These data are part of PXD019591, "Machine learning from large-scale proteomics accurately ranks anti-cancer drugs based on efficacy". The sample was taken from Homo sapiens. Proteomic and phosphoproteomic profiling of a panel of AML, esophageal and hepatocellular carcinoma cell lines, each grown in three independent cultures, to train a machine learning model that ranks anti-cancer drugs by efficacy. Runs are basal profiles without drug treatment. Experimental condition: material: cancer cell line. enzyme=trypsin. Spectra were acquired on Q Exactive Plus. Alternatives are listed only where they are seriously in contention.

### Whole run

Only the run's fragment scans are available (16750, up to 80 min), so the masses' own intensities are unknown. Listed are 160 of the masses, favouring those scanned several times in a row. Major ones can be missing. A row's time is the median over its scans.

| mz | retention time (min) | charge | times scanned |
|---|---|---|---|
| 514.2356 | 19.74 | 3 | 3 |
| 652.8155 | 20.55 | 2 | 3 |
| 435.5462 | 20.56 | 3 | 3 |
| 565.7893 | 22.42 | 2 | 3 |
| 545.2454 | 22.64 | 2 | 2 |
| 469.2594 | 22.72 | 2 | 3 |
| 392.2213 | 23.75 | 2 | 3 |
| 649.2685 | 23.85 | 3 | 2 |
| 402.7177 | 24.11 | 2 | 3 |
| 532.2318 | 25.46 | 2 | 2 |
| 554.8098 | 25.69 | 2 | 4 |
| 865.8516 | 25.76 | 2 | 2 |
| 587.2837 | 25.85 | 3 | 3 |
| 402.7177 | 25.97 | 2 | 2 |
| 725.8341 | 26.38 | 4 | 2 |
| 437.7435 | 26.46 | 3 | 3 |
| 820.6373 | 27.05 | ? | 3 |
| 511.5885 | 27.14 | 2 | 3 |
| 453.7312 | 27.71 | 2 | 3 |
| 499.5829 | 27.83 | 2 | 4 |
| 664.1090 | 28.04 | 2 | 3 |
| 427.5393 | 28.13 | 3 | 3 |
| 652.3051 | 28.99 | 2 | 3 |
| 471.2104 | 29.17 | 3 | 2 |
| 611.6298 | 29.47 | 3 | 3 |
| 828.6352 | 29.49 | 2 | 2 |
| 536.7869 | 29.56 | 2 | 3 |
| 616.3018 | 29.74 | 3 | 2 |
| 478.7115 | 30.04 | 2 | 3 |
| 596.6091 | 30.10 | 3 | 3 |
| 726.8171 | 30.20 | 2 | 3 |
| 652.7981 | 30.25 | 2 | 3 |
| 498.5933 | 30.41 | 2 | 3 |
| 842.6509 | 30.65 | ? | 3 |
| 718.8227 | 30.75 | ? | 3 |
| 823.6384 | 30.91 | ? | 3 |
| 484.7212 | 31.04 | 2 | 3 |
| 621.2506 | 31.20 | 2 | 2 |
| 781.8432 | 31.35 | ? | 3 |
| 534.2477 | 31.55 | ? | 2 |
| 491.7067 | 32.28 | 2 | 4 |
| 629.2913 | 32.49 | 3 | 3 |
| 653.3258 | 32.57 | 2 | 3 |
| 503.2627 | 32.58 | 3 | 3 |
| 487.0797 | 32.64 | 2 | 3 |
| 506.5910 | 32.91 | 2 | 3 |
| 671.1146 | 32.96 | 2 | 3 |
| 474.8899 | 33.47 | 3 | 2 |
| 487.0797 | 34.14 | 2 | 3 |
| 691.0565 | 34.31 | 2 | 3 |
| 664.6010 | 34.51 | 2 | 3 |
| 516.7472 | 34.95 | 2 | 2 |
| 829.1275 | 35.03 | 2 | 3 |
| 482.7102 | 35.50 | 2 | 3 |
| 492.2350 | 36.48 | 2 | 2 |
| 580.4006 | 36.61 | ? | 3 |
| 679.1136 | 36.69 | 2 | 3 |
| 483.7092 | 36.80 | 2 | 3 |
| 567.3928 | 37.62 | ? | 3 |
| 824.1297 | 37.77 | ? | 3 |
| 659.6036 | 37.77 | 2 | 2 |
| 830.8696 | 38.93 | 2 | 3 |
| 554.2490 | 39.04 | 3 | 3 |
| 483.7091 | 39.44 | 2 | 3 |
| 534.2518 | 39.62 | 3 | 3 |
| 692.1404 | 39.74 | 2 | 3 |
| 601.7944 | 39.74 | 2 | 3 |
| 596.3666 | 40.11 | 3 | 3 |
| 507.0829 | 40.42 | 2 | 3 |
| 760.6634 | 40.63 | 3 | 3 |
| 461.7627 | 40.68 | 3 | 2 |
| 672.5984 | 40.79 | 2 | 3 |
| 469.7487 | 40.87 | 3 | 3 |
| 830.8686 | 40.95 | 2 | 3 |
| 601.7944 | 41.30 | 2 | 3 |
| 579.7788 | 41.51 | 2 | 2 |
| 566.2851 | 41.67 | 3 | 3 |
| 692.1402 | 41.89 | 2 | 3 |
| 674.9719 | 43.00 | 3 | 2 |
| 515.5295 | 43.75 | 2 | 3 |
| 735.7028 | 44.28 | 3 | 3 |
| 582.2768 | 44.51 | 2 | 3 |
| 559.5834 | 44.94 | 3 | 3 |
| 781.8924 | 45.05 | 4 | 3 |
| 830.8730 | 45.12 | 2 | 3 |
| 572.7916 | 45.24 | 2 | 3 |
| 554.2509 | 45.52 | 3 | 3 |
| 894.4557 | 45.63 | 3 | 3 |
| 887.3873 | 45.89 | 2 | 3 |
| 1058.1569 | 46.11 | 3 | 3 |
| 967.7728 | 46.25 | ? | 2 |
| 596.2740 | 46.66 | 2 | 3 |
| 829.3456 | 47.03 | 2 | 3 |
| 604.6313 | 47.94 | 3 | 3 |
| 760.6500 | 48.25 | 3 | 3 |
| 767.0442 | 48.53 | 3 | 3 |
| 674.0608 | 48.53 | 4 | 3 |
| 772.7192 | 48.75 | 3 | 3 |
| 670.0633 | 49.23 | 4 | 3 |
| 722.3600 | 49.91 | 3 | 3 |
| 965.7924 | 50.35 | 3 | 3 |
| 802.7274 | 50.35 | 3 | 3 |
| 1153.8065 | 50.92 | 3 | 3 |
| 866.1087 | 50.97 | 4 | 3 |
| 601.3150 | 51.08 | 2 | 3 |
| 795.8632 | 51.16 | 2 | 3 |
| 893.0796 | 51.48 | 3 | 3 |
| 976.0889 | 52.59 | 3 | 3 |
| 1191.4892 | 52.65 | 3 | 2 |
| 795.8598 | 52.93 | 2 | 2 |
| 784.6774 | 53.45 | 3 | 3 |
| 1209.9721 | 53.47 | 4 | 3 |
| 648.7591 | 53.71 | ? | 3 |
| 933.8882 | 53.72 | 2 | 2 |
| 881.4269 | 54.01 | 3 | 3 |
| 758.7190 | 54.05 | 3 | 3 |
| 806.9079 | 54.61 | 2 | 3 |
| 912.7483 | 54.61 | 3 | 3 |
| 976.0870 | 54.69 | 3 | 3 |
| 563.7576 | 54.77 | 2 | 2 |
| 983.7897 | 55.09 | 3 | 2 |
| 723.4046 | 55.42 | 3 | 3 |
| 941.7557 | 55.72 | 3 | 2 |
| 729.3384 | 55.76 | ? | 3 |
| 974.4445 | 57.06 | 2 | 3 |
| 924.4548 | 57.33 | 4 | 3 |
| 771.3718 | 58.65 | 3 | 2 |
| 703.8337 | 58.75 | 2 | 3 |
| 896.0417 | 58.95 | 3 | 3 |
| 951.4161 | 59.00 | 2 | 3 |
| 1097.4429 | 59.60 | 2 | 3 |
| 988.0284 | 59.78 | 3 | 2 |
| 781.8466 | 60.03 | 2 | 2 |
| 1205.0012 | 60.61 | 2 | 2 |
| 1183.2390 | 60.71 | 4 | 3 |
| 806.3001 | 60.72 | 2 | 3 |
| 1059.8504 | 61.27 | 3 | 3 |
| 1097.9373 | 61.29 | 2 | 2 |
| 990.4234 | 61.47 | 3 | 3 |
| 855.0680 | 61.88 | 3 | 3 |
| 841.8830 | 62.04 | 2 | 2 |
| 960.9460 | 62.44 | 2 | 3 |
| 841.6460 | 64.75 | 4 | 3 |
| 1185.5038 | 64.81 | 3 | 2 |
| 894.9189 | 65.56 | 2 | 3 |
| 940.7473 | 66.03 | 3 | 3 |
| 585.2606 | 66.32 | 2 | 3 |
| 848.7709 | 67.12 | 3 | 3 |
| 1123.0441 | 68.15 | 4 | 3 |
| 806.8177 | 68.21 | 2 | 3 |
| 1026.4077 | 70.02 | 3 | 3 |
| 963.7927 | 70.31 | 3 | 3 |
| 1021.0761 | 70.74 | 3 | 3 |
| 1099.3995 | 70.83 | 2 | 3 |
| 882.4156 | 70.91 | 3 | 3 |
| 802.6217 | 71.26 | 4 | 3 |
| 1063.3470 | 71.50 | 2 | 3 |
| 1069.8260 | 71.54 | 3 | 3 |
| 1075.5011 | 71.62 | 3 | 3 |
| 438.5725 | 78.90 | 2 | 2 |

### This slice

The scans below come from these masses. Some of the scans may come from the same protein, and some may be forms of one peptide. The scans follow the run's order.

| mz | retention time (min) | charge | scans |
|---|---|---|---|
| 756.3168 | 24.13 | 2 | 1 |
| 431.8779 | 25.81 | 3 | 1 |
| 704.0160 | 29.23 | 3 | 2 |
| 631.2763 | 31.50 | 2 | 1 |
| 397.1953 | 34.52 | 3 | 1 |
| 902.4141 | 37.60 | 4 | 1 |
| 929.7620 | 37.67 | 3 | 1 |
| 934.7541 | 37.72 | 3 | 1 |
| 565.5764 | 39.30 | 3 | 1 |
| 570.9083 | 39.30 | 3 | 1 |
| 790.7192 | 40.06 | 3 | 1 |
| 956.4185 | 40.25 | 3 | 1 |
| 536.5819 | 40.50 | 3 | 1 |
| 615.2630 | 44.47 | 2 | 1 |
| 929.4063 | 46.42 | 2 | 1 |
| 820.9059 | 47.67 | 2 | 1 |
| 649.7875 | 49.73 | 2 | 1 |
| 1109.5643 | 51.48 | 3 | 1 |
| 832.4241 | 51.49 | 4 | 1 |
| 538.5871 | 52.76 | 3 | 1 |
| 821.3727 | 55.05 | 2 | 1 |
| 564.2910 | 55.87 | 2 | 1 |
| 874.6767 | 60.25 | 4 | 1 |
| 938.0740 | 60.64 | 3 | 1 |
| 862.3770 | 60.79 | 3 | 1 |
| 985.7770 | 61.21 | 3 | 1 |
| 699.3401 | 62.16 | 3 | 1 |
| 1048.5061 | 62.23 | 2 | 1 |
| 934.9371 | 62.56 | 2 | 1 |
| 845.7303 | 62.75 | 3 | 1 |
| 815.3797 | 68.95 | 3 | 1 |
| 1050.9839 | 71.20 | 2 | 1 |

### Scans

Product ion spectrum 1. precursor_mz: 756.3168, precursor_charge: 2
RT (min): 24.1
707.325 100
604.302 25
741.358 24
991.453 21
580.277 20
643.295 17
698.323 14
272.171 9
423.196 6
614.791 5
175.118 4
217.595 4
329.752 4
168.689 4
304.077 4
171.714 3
Best candidate: AGGS(ph)PASYHGSTSPR 99%
Source protein: Isoform 2 of Epsin-2 (EPN2, O95208-2) (or a close relative)
Interpreted peaks:
m/z 707.325: prec-H3PO4(2+)
m/z 604.302: y(6)
m/z 741.358: y(7)
m/z 991.453: y(9)
m/z 580.277: y(11)(2+)
m/z 643.295: y(13)-H3PO4(2+)
m/z 272.171: y(2)
m/z 423.196: b(6)-H3PO4
m/z 614.791: y(12)-H3PO4(2+)
m/z 175.118: y(1)

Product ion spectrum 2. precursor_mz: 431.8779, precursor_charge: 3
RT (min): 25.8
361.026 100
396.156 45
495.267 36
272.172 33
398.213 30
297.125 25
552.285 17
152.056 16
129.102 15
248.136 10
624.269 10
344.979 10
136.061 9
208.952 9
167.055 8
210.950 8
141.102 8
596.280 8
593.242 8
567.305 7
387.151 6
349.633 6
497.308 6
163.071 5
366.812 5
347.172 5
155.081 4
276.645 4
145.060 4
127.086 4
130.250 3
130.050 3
Best candidate: KLTATEGPGS(ph)PR 90%
Source protein: RBBP8 N-terminal-like protein (RBBP8NL, Q8NC74)
Interpreted peaks:
m/z 495.267: y(5)-H3PO4
m/z 272.172: y(2)
m/z 398.213: y(4)-H3PO4
m/z 297.125: y(5)(2+)
m/z 552.285: y(6)-H3PO4
m/z 248.136: y(5)-H3PO4(2+)
m/z 593.242: y(5)
m/z 497.308: b(5)-H2O
m/z 276.645: y(6)-H3PO4(2+)

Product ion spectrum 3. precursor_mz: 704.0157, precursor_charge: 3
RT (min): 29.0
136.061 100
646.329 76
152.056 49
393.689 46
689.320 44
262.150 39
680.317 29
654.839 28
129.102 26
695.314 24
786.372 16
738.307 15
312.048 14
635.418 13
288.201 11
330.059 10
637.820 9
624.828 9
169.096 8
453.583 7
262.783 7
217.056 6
Best candidate: KKPAPLPPSSS(ph)PGPPSQDSR 50% or KKPAPLPPSS(ph)SPGPPSQDSR 20% or KKPAPLPPS(ph)SSPGPPSQDSR 15%
Source protein: MICAL-like protein 1 (MICALL1, Q8N3F8)
Interpreted peaks (first sequence):
m/z 393.689: y(7)(2+)
m/z 689.320: y(6)
m/z 262.150: y(2)
m/z 129.102: b(2)(2+)
m/z 786.372: y(7)
m/z 738.307: y(14)(2+)
m/z 635.418: b(6)

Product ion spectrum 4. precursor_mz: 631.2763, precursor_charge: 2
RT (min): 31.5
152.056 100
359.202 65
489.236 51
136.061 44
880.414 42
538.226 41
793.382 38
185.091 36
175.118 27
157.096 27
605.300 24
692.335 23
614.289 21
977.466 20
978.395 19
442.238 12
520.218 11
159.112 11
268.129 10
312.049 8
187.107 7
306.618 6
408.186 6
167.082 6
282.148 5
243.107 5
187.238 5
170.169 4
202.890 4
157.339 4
Best candidate: VSPSTSYT(ph)PSR 98%
Source protein: Mini-chromosome maintenance complex-binding protein (MCMBP, Q9BTE3)
Interpreted peaks:
m/z 359.202: y(3)
m/z 489.236: y(9)-H3PO4(2+)
m/z 880.414: y(8)-H3PO4
m/z 538.226: y(9)(2+)
m/z 793.382: y(7)-H3PO4
m/z 185.091: int(SP)
m/z 175.118: y(1)
m/z 157.096: int(SP-CO)
m/z 605.300: y(5)-H3PO4
m/z 692.335: y(6)-H3PO4
m/z 977.466: y(9)-H3PO4
m/z 978.395: y(8)
m/z 442.238: y(4)-H3PO4
m/z 159.112: a(2)
m/z 187.107: b(2)
m/z 167.082: int(SP-H2O)

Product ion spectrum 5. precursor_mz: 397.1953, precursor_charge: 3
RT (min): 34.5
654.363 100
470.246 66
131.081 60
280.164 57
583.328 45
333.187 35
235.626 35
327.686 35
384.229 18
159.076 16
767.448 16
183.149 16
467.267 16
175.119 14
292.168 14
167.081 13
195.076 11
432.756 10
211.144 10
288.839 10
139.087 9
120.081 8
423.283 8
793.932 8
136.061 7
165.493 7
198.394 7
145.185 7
Best candidate: SAS(ph)PLALHASR 98%
Source protein: MICAL-like protein 1 (MICALL1, Q8N3F8)
Interpreted peaks:
m/z 654.363: y(6)
m/z 470.246: y(4)
m/z 131.081: a(2)
m/z 583.328: y(5)
m/z 333.187: y(3)
m/z 235.626: y(4)(2+)
m/z 327.686: y(6)(2+)
m/z 384.229: y(7)(2+)
m/z 159.076: b(2)
m/z 767.448: y(7)
m/z 183.149: int(PL-CO)
m/z 467.267: y(9)-H3PO4(2+)
m/z 175.119: y(1)
m/z 292.168: y(5)(2+)
m/z 432.756: y(8)(2+)
m/z 211.144: int(PL)
m/z 288.839: y(8)(3+)

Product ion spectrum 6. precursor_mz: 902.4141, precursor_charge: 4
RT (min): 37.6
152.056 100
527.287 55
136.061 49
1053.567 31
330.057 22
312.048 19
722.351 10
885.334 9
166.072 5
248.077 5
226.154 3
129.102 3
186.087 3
Best candidate: GQDTPKPAGQHGSLS(ph)PAAAHTAS(ph)PEPPTQSGPLTR 20% or GQDT(ph)PKPAGQHGSLSPAAAHTAS(ph)PEPPTQSGPLTR 20% or GQDTPKPAGQHGS(ph)LSPAAAHTAS(ph)PEPPTQSGPLTR 5%
Source protein: RBBP8 N-terminal-like protein (RBBP8NL, Q8NC74), if the peptide is right
Interpreted peaks (first sequence):
m/z 527.287: y(10)(2+)
m/z 1053.567: y(10)
m/z 722.351: b(15)-H3PO4(2+)
m/z 186.087: b(2)

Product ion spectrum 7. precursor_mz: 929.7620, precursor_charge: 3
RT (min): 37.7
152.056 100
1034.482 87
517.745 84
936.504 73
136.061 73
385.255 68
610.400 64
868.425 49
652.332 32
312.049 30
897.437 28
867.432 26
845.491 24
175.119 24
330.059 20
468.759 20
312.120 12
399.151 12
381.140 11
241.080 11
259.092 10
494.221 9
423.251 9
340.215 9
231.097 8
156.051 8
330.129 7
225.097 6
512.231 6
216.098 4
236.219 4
Best candidate: EEASLLSHSPGTSNQSQPC(cam)S(ph)PKPIR 90%
Source protein: mRNA (2'-O-methyladenosine-N(6)-)-methyltransferase (PCIF1, Q9H4Z3)
Interpreted peaks:
m/z 1034.482: y(8)
m/z 517.745: y(8)(2+)
m/z 936.504: y(8)-H3PO4
m/z 385.255: y(3)
m/z 610.400: y(5)
m/z 868.425: y(16)-H3PO4(2+)
m/z 175.119: y(1)
m/z 468.759: y(8)-H3PO4(2+)
m/z 312.120: b(3)-H2O
m/z 399.151: b(4)-H2O
m/z 241.080: b(2)-H2O
m/z 259.092: b(2)
m/z 340.215: y(6)-H3PO4(2+)
m/z 231.097: a(2)
m/z 330.129: b(3)
m/z 225.097: int(SH)
m/z 512.231: b(5)-H2O
m/z 216.098: int(QS)

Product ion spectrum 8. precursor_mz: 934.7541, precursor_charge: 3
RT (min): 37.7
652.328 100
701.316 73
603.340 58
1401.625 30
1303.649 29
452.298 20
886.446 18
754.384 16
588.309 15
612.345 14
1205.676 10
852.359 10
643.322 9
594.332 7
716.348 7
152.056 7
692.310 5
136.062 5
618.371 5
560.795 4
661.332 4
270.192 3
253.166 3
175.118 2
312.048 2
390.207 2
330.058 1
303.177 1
Best candidate: RTIC(cam)TFDSSGFESMS(ph)PIKETVSSR 15% or RTIC(cam)TFDSSGFESMSPIKETVS(ph)SR 5% or RTIC(cam)TFDSSGFESMSPIKETVSS(ph)R 5% or RTIC(cam)TFDSSGFESMSPIKET(ph)VSSR 5%
Source protein: Cell division cycle-associated protein 2 (CDCA2, Q69YH5), if the peptide is right
Interpreted peaks (first sequence):
m/z 652.328: y(12)-H3PO4(2+)
m/z 701.316: b(12)(2+)
m/z 1401.625: b(12)
m/z 1303.649: y(12)-H3PO4
m/z 692.310: b(12)-H2O(2+)
m/z 175.118: y(1)

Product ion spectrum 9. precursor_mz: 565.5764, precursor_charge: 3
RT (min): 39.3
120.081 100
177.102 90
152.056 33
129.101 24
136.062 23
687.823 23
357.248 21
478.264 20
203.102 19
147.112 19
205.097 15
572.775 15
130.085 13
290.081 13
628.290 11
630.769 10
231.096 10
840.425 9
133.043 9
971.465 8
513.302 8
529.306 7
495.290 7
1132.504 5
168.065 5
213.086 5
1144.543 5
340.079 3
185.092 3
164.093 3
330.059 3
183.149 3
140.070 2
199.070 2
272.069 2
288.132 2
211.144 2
Best candidate: GFTEC(cam)EMTKSS(ph)PLK 75% or GFTEC(cam)EMTKS(ph)SPLK 20%
Source protein: Anillin (ANLN, Q9NQW6)
Interpreted peaks (first sequence):
m/z 120.081: imm(F)
m/z 177.102: a(2)
m/z 129.101: y(1)-H2O
m/z 357.248: y(3)
m/z 203.102: int(TE-CO)
m/z 147.112: y(1)
m/z 205.097: b(2)
m/z 130.085: y(1)-NH3
m/z 290.081: int(EC(cam))
m/z 630.769: y(10)(2+)
m/z 231.096: int(TE)
m/z 840.425: y(7)
m/z 133.043: imm(C(cam))
m/z 971.465: y(8)
m/z 513.302: y(5)-H3PO4
m/z 213.086: int(TE-H2O)
m/z 183.149: int(PL-CO)
m/z 272.069: int(EC(cam)-H2O)
m/z 288.132: b(3)-H2O
m/z 211.144: int(PL)

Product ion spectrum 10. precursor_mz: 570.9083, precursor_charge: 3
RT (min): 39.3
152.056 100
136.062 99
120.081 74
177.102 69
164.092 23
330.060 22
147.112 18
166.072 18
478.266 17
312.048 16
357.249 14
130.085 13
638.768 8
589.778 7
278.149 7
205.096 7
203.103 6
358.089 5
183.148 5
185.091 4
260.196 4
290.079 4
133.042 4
Best candidate: GFTEC(cam)EM(ox)TKSS(ph)PLK 55% or GFTEC(cam)EM(ox)TKS(ph)SPLK 20% or GFTEC(cam)EM(ox)T(ph)KSSPLK 10%
Source protein: Anillin (ANLN, Q9NQW6)
Interpreted peaks (first sequence):
m/z 120.081: imm(F)
m/z 177.102: a(2)
m/z 147.112: y(1)
m/z 357.249: y(3)
m/z 130.085: y(1)-NH3
m/z 638.768: y(10)(2+)
m/z 589.778: y(10)-H3PO4(2+)
m/z 278.149: a(3)
m/z 205.096: b(2)
m/z 260.196: y(2)
m/z 290.079: int(EC(cam))
m/z 133.042: imm(C(cam))

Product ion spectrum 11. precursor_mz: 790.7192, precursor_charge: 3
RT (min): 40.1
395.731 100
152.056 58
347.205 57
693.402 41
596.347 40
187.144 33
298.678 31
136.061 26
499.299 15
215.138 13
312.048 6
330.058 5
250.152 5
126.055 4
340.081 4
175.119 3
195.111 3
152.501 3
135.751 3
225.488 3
Best candidate: TLSS(ph)PSNRPSGETSVPPPPAVGR 40% or TLS(ph)SPSNRPSGETSVPPPPAVGR 15% or TLSSPSNRPSGETS(ph)VPPPPAVGR 10% or TLSSPS(ph)NRPSGETSVPPPPAVGR 5%
Source protein: Ataxin-2-like protein (ATXN2L, Q8WWM7), if the peptide is right
Interpreted peaks (first sequence):
m/z 395.731: y(8)(2+)
m/z 347.205: y(7)(2+)
m/z 693.402: y(7)
m/z 596.347: y(6)
m/z 187.144: a(2)
m/z 298.678: y(6)(2+)
m/z 499.299: y(5)
m/z 215.138: b(2)
m/z 250.152: y(5)(2+)
m/z 175.119: y(1)
m/z 195.111: int(PP)

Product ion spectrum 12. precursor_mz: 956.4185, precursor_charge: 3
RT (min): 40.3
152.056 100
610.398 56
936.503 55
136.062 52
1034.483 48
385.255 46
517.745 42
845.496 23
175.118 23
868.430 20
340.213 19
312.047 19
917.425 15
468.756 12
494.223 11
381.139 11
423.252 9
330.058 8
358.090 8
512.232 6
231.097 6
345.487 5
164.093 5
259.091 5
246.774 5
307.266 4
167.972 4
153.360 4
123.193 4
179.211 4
Best candidate: EEAS(ph)LLSHSPGTSNQSQPC(cam)S(ph)PKPIR 45% or EEASLLSHS(ph)PGTSNQSQPC(cam)S(ph)PKPIR 25% or EEASLLS(ph)HSPGTSNQSQPC(cam)S(ph)PKPIR 20%
Source protein: mRNA (2'-O-methyladenosine-N(6)-)-methyltransferase (PCIF1, Q9H4Z3)
Interpreted peaks (first sequence):
m/z 610.398: y(5)
m/z 936.503: y(8)-H3PO4
m/z 1034.483: y(8)
m/z 385.255: y(3)
m/z 517.745: y(8)(2+)
m/z 175.118: y(1)
m/z 868.430: y(16)-H3PO4(2+)
m/z 340.213: y(6)-H3PO4(2+)
m/z 917.425: y(16)(2+)
m/z 468.756: y(8)-H3PO4(2+)
m/z 512.232: b(5)-H3PO4
m/z 231.097: a(2)
m/z 259.091: b(2)

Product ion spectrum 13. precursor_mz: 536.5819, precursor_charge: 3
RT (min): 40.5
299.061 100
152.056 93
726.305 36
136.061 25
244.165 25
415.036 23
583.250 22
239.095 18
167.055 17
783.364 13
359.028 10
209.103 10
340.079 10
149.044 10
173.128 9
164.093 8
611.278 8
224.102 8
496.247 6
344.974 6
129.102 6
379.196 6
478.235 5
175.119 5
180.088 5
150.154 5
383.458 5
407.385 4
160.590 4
Best candidate: HASSLDDVSLAST(ph)PK 70% or HASSLDDVSLAS(ph)TPK 25%
Source protein: Nucleoprotein TPR (TPR, P12270)
Interpreted peaks (first sequence):
m/z 726.305: b(7)
m/z 244.165: y(2)
m/z 583.250: y(5)
m/z 783.364: y(7)
m/z 209.103: b(2)
m/z 611.278: b(6)
m/z 496.247: b(5)
m/z 129.102: y(1)-H2O

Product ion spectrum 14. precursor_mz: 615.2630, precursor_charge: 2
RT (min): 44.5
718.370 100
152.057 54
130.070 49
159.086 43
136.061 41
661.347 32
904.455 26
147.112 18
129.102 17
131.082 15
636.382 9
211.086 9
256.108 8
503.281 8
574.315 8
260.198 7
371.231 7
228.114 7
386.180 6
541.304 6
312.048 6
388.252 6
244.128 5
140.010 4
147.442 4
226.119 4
Best candidate: S(ph)ASWGSADQLK 65% or SAS(ph)WGSADQLK 35%
Source protein: Glucocorticoid-induced transcript 1 protein (GLCCI1, Q86VQ1)
Interpreted peaks (first sequence):
m/z 718.370: y(7)
m/z 661.347: y(6)
m/z 904.455: y(8)
m/z 147.112: y(1)
m/z 129.102: y(1)-H2O
m/z 503.281: y(4)
m/z 574.315: y(5)
m/z 260.198: y(2)
m/z 371.231: y(3)-NH3
m/z 388.252: y(3)
m/z 140.010: a(1)

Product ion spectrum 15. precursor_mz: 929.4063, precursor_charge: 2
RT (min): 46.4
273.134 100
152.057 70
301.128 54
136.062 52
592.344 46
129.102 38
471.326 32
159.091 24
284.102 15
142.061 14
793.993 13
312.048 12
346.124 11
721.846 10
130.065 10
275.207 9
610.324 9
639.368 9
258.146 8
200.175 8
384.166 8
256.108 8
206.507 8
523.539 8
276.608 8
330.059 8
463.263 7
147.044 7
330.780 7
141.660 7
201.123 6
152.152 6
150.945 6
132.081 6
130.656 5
Best candidate: NWTEDMEGGISS(ph)PVKK 45% or NWTEDMEGGIS(ph)SPVKK 10%
Source protein: Nuclear factor 1 C-type (NFIC, P08651), if the peptide is right
Interpreted peaks (first sequence):
m/z 273.134: a(2)
m/z 301.128: b(2)
m/z 129.102: y(1)-H2O
m/z 471.326: y(4)
m/z 159.091: imm(W)
m/z 284.102: b(2)-NH3
m/z 346.124: int(TED)
m/z 275.207: y(2)
m/z 258.146: int(GIS)
m/z 384.166: b(3)-H2O

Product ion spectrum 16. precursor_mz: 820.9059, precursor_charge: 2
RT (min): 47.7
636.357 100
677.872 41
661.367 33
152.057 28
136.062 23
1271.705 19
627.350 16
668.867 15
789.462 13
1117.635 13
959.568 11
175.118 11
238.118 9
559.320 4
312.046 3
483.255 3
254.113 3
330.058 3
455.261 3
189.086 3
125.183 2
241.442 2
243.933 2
Best candidate: STT(ph)PGGTGIKPFLER 99%
Source protein: Anillin (ANLN, Q9NQW6)
Interpreted peaks:
m/z 636.357: y(12)(2+)
m/z 677.872: y(13)-H3PO4(2+)
m/z 661.367: y(5)
m/z 1271.705: y(12)
m/z 627.350: y(12)-H2O(2+)
m/z 789.462: y(6)
m/z 1117.635: y(10)
m/z 959.568: y(8)
m/z 175.118: y(1)
m/z 559.320: y(10)(2+)
m/z 483.255: int(PGGTGI)
m/z 189.086: b(2)

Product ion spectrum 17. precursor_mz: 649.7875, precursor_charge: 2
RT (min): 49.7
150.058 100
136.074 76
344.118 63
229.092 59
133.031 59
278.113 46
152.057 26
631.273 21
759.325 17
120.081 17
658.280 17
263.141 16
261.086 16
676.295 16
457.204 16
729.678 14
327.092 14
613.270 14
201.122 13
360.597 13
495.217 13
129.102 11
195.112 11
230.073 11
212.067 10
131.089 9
Best candidate: DNNLS(ph)C(cam)ALRR 90%
Source protein: SH3 and PX domain-containing protein 2A (SH3PXD2A, Q5TCZ1)
Interpreted peaks:
m/z 344.118: b(3)
m/z 457.204: b(4)
m/z 327.092: b(3)-NH3
m/z 230.073: b(2)
m/z 212.067: b(2)-H2O

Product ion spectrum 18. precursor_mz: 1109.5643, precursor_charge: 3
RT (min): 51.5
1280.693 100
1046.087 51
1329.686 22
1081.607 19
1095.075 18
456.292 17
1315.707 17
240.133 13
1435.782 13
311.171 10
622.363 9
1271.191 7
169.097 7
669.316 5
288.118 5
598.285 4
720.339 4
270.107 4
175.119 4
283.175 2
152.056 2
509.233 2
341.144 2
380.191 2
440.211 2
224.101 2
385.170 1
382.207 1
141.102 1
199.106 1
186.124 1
Best candidate: ESAAPAAAPTAEAPPPSVVTRPEPQALPS(ph)PAIR 90%
Source protein: Probable ATP-dependent RNA helicase DDX17 (DDX17, Q92841)
Interpreted peaks:
m/z 1280.693: y(25)-H3PO4(2+)
m/z 1046.087: y(20)-H3PO4(2+)
m/z 1329.686: y(25)(2+)
m/z 1081.607: y(21)-H3PO4(2+)
m/z 1095.075: y(20)(2+)
m/z 456.292: y(4)
m/z 240.133: int(AAP)
m/z 1435.782: y(29)-H3PO4(2+)
m/z 311.171: int(AAPA)
m/z 622.363: y(6)-H3PO4
m/z 169.097: int(AP)
m/z 669.316: b(8)
m/z 288.118: b(3)
m/z 598.285: b(7)
m/z 720.339: y(6)
m/z 270.107: b(3)-H2O
m/z 175.119: y(1)
m/z 509.233: b(6)-H2O
m/z 341.144: b(4)-H2O
m/z 141.102: int(AP-CO)
m/z 199.106: int(PT)

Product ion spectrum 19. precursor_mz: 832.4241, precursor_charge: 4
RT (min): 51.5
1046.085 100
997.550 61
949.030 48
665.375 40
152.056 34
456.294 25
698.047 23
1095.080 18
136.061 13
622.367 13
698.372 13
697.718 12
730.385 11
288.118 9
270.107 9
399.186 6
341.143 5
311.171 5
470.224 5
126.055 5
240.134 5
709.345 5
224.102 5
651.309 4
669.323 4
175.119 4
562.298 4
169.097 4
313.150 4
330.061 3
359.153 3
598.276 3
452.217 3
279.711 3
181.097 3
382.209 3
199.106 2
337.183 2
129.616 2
The same neutral mass as scan 18, at another charge and at about the same time. Shared peaks include scan 18's b(3), b(7), b(8), y(1), y(4) and y(20)(2+).
Best candidate: ESAAPAAAPTAEAPPPSVVTRPEPQALPS(ph)PAIR 90%
Source protein: Probable ATP-dependent RNA helicase DDX17 (DDX17, Q92841)
Interpreted peaks:
m/z 1046.085: y(20)-H3PO4(2+)
m/z 997.550: y(19)-H3PO4(2+)
m/z 949.030: y(18)-H3PO4(2+)
m/z 456.294: y(4)
m/z 698.047: y(19)(3+)
m/z 1095.080: y(20)(2+)
m/z 622.367: y(6)-H3PO4
m/z 730.385: y(20)(3+)
m/z 288.118: b(3)
m/z 270.107: b(3)-H2O
m/z 399.186: int(PTAE)
m/z 341.143: b(4)-H2O
m/z 311.171: int(AAPA)
m/z 470.224: int(PTAEA)
m/z 240.134: int(AAP)
m/z 651.309: b(8)-H2O
m/z 669.323: b(8)
m/z 175.119: y(1)
m/z 169.097: int(AP)
m/z 359.153: b(4)
m/z 598.276: b(7)
m/z 452.217: int(PEPQ)
m/z 181.097: int(PT-H2O)
m/z 199.106: int(PT)

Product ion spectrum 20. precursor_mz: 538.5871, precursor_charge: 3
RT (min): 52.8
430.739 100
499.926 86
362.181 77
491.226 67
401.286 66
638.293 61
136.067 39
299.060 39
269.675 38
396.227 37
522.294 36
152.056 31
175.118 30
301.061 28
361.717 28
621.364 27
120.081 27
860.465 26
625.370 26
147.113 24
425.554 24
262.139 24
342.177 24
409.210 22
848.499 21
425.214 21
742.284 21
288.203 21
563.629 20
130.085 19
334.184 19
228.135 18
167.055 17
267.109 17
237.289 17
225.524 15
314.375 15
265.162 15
Best candidate: (pyro)-QLHEFSS(ph)PSHLLR 95%
Source protein: Tumor protein 63 (TP63, Q9H3D4)
Interpreted peaks:
m/z 362.181: b(3)
m/z 491.226: b(4)
m/z 401.286: y(3)
m/z 638.293: b(5)
m/z 269.675: y(4)(2+)
m/z 396.227: y(7)-H3PO4(2+)
m/z 175.118: y(1)
m/z 361.717: y(6)(2+)
m/z 120.081: imm(F)
m/z 625.370: y(5)
m/z 288.203: y(2)
m/z 334.184: a(3)

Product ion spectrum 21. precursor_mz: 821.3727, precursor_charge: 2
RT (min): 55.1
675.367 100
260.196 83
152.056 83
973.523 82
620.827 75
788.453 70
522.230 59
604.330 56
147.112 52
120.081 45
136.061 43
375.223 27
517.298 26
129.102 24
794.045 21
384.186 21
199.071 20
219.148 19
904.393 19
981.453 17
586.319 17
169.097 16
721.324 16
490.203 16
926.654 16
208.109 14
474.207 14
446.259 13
Best candidate: (ac)-SSSS(ph)PTGQIASAADIK 85%
Source protein: Homeobox protein SIX4 (SIX4, Q9UIU6)
Interpreted peaks:
m/z 675.367: y(7)
m/z 260.196: y(2)
m/z 973.523: y(10)
m/z 620.827: y(13)-H3PO4(2+)
m/z 788.453: y(8)
m/z 604.330: y(6)
m/z 147.112: y(1)
m/z 375.223: y(3)
m/z 517.298: y(5)
m/z 129.102: y(1)-H2O
m/z 384.186: int(PTGQ)
m/z 199.071: b(2)-H2O
m/z 586.319: y(12)(2+)
m/z 446.259: y(4)

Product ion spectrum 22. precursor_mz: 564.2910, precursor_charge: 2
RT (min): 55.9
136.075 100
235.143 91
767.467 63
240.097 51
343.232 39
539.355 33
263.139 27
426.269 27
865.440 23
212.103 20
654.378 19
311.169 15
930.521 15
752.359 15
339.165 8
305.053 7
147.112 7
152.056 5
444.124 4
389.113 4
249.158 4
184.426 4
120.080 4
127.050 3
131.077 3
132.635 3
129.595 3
Best candidate: VYLDLT(ph)PVK 99%
Source protein: Actin filament-associated protein 1-like 2 (AFAP1L2, Q8N4X5)
Interpreted peaks:
m/z 136.075: imm(Y)
m/z 235.143: a(2)
m/z 767.467: y(7)-H3PO4
m/z 343.232: y(3)
m/z 539.355: y(5)-H3PO4
m/z 263.139: b(2)
m/z 426.269: y(4)-H3PO4
m/z 865.440: y(7)
m/z 654.378: y(6)-H3PO4
m/z 930.521: y(8)-H3PO4
m/z 752.359: y(6)
m/z 147.112: y(1)

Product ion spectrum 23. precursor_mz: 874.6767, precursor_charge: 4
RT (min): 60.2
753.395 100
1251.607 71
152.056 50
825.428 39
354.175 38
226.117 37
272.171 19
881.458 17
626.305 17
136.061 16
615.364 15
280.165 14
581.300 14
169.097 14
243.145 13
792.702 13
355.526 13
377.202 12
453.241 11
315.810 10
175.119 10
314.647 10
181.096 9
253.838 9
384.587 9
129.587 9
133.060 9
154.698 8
Best candidate: (pyro)-QT(ph)PTPPTTQLPQQVQPSLPAAPSADQPQQQPR 25% or (pyro)-QTPT(ph)PPTTQLPQQVQPSLPAAPSADQPQQQPR 20% or (pyro)-QTPTPPTTQLPQQVQPS(ph)LPAAPSADQPQQQPR 5%
Source protein: Histone acetyltransferase p300 (EP300, Q09472), if the peptide is right
Interpreted peaks (first sequence):
m/z 753.395: y(6)
m/z 1251.607: y(11)
m/z 354.175: int(PQQ)
m/z 226.117: int(PQ)
m/z 272.171: y(2)
m/z 881.458: y(7)
m/z 626.305: y(11)(2+)
m/z 581.300: int(PQQVQ)
m/z 169.097: int(PA)
m/z 377.202: y(6)(2+)
m/z 453.241: int(PQQV)
m/z 175.119: y(1)

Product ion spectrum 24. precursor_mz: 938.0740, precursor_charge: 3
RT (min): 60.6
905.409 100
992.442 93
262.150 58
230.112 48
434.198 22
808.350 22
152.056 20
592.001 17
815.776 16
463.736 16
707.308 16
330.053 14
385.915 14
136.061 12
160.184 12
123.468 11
Best candidate: TQT(ph)PQLHFLDTDDEVSPTSWGDSR 75% or TQTPQLHFLDT(ph)DDEVSPTSWGDSR 10%
Source protein: Telomerase-binding protein EST1A (SMG6, Q86US8)
Interpreted peaks (first sequence):
m/z 905.409: y(8)
m/z 992.442: y(9)
m/z 262.150: y(2)
m/z 230.112: b(2)
m/z 434.198: y(4)
m/z 808.350: y(7)
m/z 707.308: y(6)

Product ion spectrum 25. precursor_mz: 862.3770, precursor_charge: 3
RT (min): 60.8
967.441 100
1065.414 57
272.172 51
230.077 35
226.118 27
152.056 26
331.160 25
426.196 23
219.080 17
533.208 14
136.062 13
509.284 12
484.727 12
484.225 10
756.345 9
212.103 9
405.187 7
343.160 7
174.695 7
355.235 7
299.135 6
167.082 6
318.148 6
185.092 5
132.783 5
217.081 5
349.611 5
Best candidate: SMVSPVPS(ph)PTGTISVPNSC(cam)PAS(ph)PR 45% or SMVSPVPSPTGTIS(ph)VPNSC(cam)PAS(ph)PR 10% or SMVS(ph)PVPSPTGTISVPNSC(cam)PAS(ph)PR 10% or SMVSPVPSPTGT(ph)ISVPNSC(cam)PAS(ph)PR 10%
Source protein: Forkhead box protein K1 (FOXK1, P85037), if the peptide is right
Interpreted peaks (first sequence):
m/z 967.441: y(9)-H3PO4
m/z 1065.414: y(9)
m/z 272.172: y(2)
m/z 219.080: b(2)
m/z 533.208: y(9)(2+)
m/z 509.284: y(5)-H3PO4
m/z 484.225: b(5)-H2O
m/z 756.345: y(7)-H3PO4
m/z 212.103: int(PN)
m/z 405.187: b(4)
m/z 299.135: int(PNS)
m/z 167.082: int(SP-H2O)
m/z 318.148: b(3)
m/z 185.092: int(SP)

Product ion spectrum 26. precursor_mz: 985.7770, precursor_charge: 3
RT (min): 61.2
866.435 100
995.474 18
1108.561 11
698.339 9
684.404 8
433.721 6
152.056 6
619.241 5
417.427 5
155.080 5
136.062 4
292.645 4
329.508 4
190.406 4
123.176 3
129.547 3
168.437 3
Best candidate: LGPGGLDDRYS(ph)LVS(ph)EQLEPAATSTYR 30% or LGPGGLDDRY(ph)SLVS(ph)EQLEPAATSTYR 15% or LGPGGLDDRY(ph)S(ph)LVSEQLEPAATSTYR 15%
Source protein: Plakophilin-3 (PKP3, Q9Y446), if the peptide is right
Interpreted peaks (first sequence):
m/z 866.435: y(8)
m/z 995.474: y(9)
m/z 1108.561: y(10)
m/z 698.339: y(6)
m/z 433.721: y(8)(2+)
m/z 155.080: int(GP)

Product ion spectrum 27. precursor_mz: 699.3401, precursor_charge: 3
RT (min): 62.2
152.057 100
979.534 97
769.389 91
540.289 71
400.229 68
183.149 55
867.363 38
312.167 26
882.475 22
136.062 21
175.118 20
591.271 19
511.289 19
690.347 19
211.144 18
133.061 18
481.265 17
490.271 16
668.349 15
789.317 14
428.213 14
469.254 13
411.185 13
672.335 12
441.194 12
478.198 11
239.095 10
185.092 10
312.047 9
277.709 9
Best candidate: QALDYVELSPLTQAS(ph)PQR 99%
Source protein: TRIO and F-actin-binding protein (TRIOBP, Q9H2D6)
Interpreted peaks:
m/z 979.534: y(9)-H3PO4
m/z 769.389: y(7)-H3PO4
m/z 540.289: y(5)-H3PO4
m/z 400.229: y(3)
m/z 183.149: int(PL-CO)
m/z 867.363: y(7)
m/z 882.475: y(8)-H3PO4
m/z 175.118: y(1)
m/z 591.271: b(5)
m/z 511.289: int(PLTQA)
m/z 690.347: b(6)
m/z 211.144: int(PL)
m/z 490.271: y(9)-H3PO4(2+)
m/z 668.349: y(6)-H3PO4
m/z 428.213: b(4)
m/z 469.254: y(4)-H3PO4
m/z 411.185: b(4)-NH3
m/z 672.335: b(6)-H2O
m/z 185.092: int(SP)

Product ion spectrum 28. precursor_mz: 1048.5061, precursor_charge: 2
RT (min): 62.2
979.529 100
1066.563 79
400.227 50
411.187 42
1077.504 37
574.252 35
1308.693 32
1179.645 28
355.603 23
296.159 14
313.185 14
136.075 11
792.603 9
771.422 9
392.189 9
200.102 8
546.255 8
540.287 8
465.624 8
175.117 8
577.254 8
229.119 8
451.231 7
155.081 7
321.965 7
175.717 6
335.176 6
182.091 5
Best candidate: QALDYVELSPLTQAS(ph)PQR 98%
Source protein: TRIO and F-actin-binding protein (TRIOBP, Q9H2D6)
Interpreted peaks:
m/z 979.529: y(9)-H3PO4
m/z 1066.563: y(10)-H3PO4
m/z 400.227: y(3)
m/z 411.187: b(4)-NH3
m/z 1077.504: y(9)
m/z 574.252: b(5)-NH3
m/z 1308.693: y(12)-H3PO4
m/z 1179.645: y(11)-H3PO4
m/z 296.159: b(3)-NH3
m/z 313.185: b(3)
m/z 136.075: imm(Y)
m/z 200.102: b(2)
m/z 540.287: y(5)-H3PO4
m/z 175.117: y(1)
m/z 229.119: int(LD)
m/z 182.091: b(2)-H2O

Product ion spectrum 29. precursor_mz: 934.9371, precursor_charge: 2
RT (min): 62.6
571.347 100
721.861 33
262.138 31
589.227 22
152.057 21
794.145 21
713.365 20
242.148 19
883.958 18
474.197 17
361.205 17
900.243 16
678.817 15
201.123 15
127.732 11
Best candidate: GALSPGGFDDS(ph)TLPLVDK 50% or GALSPGGFDDST(ph)LPLVDK 25% or GALS(ph)PGGFDDSTLPLVDK 15%
Source protein: Splicing regulator ARVCF (ARVCF, O00192)
Interpreted peaks (first sequence):
m/z 571.347: y(5)
m/z 721.861: y(14)-H3PO4(2+)
m/z 262.138: y(2)
m/z 589.227: int(PGGFDD)
m/z 242.148: b(3)
m/z 474.197: int(PGGFD)
m/z 361.205: y(3)
m/z 201.123: int(LS)

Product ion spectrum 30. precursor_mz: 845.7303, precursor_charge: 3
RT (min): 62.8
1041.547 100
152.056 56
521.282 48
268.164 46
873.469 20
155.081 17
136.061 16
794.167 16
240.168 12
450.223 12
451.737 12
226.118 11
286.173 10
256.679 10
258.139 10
Best candidate: T(ph)PIQVESS(ph)PQPGLPAGEQLEGLK 35% or TPIQVES(ph)S(ph)PQPGLPAGEQLEGLK 15% or T(ph)PIQVES(ph)SPQPGLPAGEQLEGLK 10%
Source protein: Cell division cycle-associated protein 3 (CDCA3, Q99618), if the peptide is right
Interpreted peaks (first sequence):
m/z 1041.547: y(10)
m/z 521.282: y(10)(2+)
m/z 268.164: int(PGL)
m/z 873.469: y(8)
m/z 155.081: int(PG)
m/z 226.118: int(PQ)

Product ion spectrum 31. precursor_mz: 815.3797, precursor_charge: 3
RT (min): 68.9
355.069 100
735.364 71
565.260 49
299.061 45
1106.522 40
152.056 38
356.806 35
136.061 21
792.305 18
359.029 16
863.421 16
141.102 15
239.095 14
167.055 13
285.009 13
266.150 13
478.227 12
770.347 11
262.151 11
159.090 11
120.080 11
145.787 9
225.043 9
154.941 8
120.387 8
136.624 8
Best candidate: S(ph)VPSVFAAAAAGTQGWQGLSSSER 60% or SVPS(ph)VFAAAAAGTQGWQGLSSSER 25%
Source protein: Angiomotin-like protein 2 (AMOTL2, Q9Y2J4)
Interpreted peaks (first sequence):
m/z 735.364: y(7)
m/z 565.260: y(5)
m/z 1106.522: y(10)
m/z 863.421: y(8)
m/z 266.150: b(3)-H3PO4
m/z 478.227: y(4)
m/z 159.090: imm(W)
m/z 120.080: imm(F)

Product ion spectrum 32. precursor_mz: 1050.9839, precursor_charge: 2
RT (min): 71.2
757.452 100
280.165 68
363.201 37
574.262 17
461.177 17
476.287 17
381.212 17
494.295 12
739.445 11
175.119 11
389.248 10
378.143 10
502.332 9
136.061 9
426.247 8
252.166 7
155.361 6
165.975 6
Best candidate: S(ph)PLTILQDDNS(ph)PGTLTLR 90%
Source protein: Cell division cycle-associated protein 3 (CDCA3, Q99618)
Interpreted peaks:
m/z 757.452: y(7)
m/z 280.165: b(3)-H3PO4
m/z 574.262: b(5)-H2O
m/z 461.177: b(4)-H2O
m/z 381.212: b(4)-H3PO4
m/z 494.295: b(5)-H3PO4
m/z 739.445: y(7)-H2O
m/z 175.119: y(1)
m/z 389.248: y(3)
m/z 378.143: b(3)
m/z 502.332: y(4)

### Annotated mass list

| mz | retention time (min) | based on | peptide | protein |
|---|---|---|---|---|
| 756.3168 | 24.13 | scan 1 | AGGS(ph)PASYHGSTSPR | EPN2 (or a close relative) |
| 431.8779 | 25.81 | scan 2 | KLTATEGPGS(ph)PR | RBBP8NL |
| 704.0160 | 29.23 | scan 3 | KKPAPLPPSSS(ph)PGPPSQDSR (site uncertain) | MICALL1 |
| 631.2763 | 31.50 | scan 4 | VSPSTSYT(ph)PSR | MCMBP |
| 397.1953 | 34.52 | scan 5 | SAS(ph)PLALHASR | MICALL1 |
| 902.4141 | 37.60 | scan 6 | GQDTPKPAGQHGSLS(ph)PAAAHTAS(ph)PEPPTQSGPLTR (only a guess) | RBBP8NL, if the peptide is right |
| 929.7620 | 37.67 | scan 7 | EEASLLSHSPGTSNQSQPC(cam)S(ph)PKPIR | PCIF1 |
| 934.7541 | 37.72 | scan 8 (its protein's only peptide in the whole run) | RTIC(cam)TFDSSGFESMS(ph)PIKETVSSR (only a guess) | CDCA2, if the peptide is right (rests on one peptide) |
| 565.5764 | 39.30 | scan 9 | GFTEC(cam)EMTKSS(ph)PLK (site uncertain) | ANLN |
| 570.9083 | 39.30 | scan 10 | GFTEC(cam)EM(ox)TKSS(ph)PLK (site uncertain) | ANLN |
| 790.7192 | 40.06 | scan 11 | TLSS(ph)PSNRPSGETSVPPPPAVGR (only a guess) | ATXN2L, if the peptide is right |
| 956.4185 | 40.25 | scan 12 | EEAS(ph)LLSHSPGTSNQSQPC(cam)S(ph)PKPIR (site uncertain) | PCIF1 |
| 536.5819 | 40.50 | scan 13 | HASSLDDVSLAST(ph)PK (site uncertain) | TPR |
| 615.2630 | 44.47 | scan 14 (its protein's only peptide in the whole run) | S(ph)ASWGSADQLK (site uncertain) | GLCCI1 (rests on one peptide) |
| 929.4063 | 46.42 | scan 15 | NWTEDMEGGISS(ph)PVKK (only a guess) | NFIC, if the peptide is right |
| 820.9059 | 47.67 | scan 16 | STT(ph)PGGTGIKPFLER | ANLN |
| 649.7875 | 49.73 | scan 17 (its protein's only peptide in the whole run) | DNNLS(ph)C(cam)ALRR | SH3PXD2A (rests on one peptide) |
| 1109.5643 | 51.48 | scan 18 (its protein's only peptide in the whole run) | ESAAPAAAPTAEAPPPSVVTRPEPQALPS(ph)PAIR | DDX17 (rests on one peptide) |
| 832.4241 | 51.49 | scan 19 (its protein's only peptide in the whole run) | ESAAPAAAPTAEAPPPSVVTRPEPQALPS(ph)PAIR | DDX17 (rests on one peptide) |
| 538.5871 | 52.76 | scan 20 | (pyro)-QLHEFSS(ph)PSHLLR | TP63 |
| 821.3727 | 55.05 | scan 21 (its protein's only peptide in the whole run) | (ac)-SSSS(ph)PTGQIASAADIK | SIX4 (rests on one peptide) |
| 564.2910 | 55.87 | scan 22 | VYLDLT(ph)PVK | AFAP1L2 |
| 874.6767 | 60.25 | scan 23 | (pyro)-QT(ph)PTPPTTQLPQQVQPSLPAAPSADQPQQQPR (only a guess) | EP300, if the peptide is right |
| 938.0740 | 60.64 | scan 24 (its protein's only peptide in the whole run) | TQT(ph)PQLHFLDTDDEVSPTSWGDSR (site uncertain) | SMG6 (rests on one peptide) |
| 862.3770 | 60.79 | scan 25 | SMVSPVPS(ph)PTGTISVPNSC(cam)PAS(ph)PR (only a guess) | FOXK1, if the peptide is right |
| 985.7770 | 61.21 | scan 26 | LGPGGLDDRYS(ph)LVS(ph)EQLEPAATSTYR (only a guess) | PKP3, if the peptide is right |
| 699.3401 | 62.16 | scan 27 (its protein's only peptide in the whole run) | QALDYVELSPLTQAS(ph)PQR | TRIOBP (rests on one peptide) |
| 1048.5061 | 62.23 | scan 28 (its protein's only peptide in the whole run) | QALDYVELSPLTQAS(ph)PQR | TRIOBP (rests on one peptide) |
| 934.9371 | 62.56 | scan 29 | GALSPGGFDDS(ph)TLPLVDK (site uncertain) | ARVCF |
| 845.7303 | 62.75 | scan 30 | T(ph)PIQVESS(ph)PQPGLPAGEQLEGLK (only a guess) | CDCA3, if the peptide is right |
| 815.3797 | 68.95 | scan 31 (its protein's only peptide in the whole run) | S(ph)VPSVFAAAAAGTQGWQGLSSSER (site uncertain) | AMOTL2 (rests on one peptide) |
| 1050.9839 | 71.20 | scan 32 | S(ph)PLTILQDDNS(ph)PGTLTLR | CDCA3 |

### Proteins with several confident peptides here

- Scans 3 and 5: 2 peptides of MICAL-like protein 1 (MICALL1, Q8N3F8). These scans cover residues 381-400 and 484-494 of its 863 residues.
- Scans 9, 10 and 16: 2 peptides of Anillin (ANLN, Q9NQW6). These scans cover residues 362-376 and 508-521 of its 1124 residues.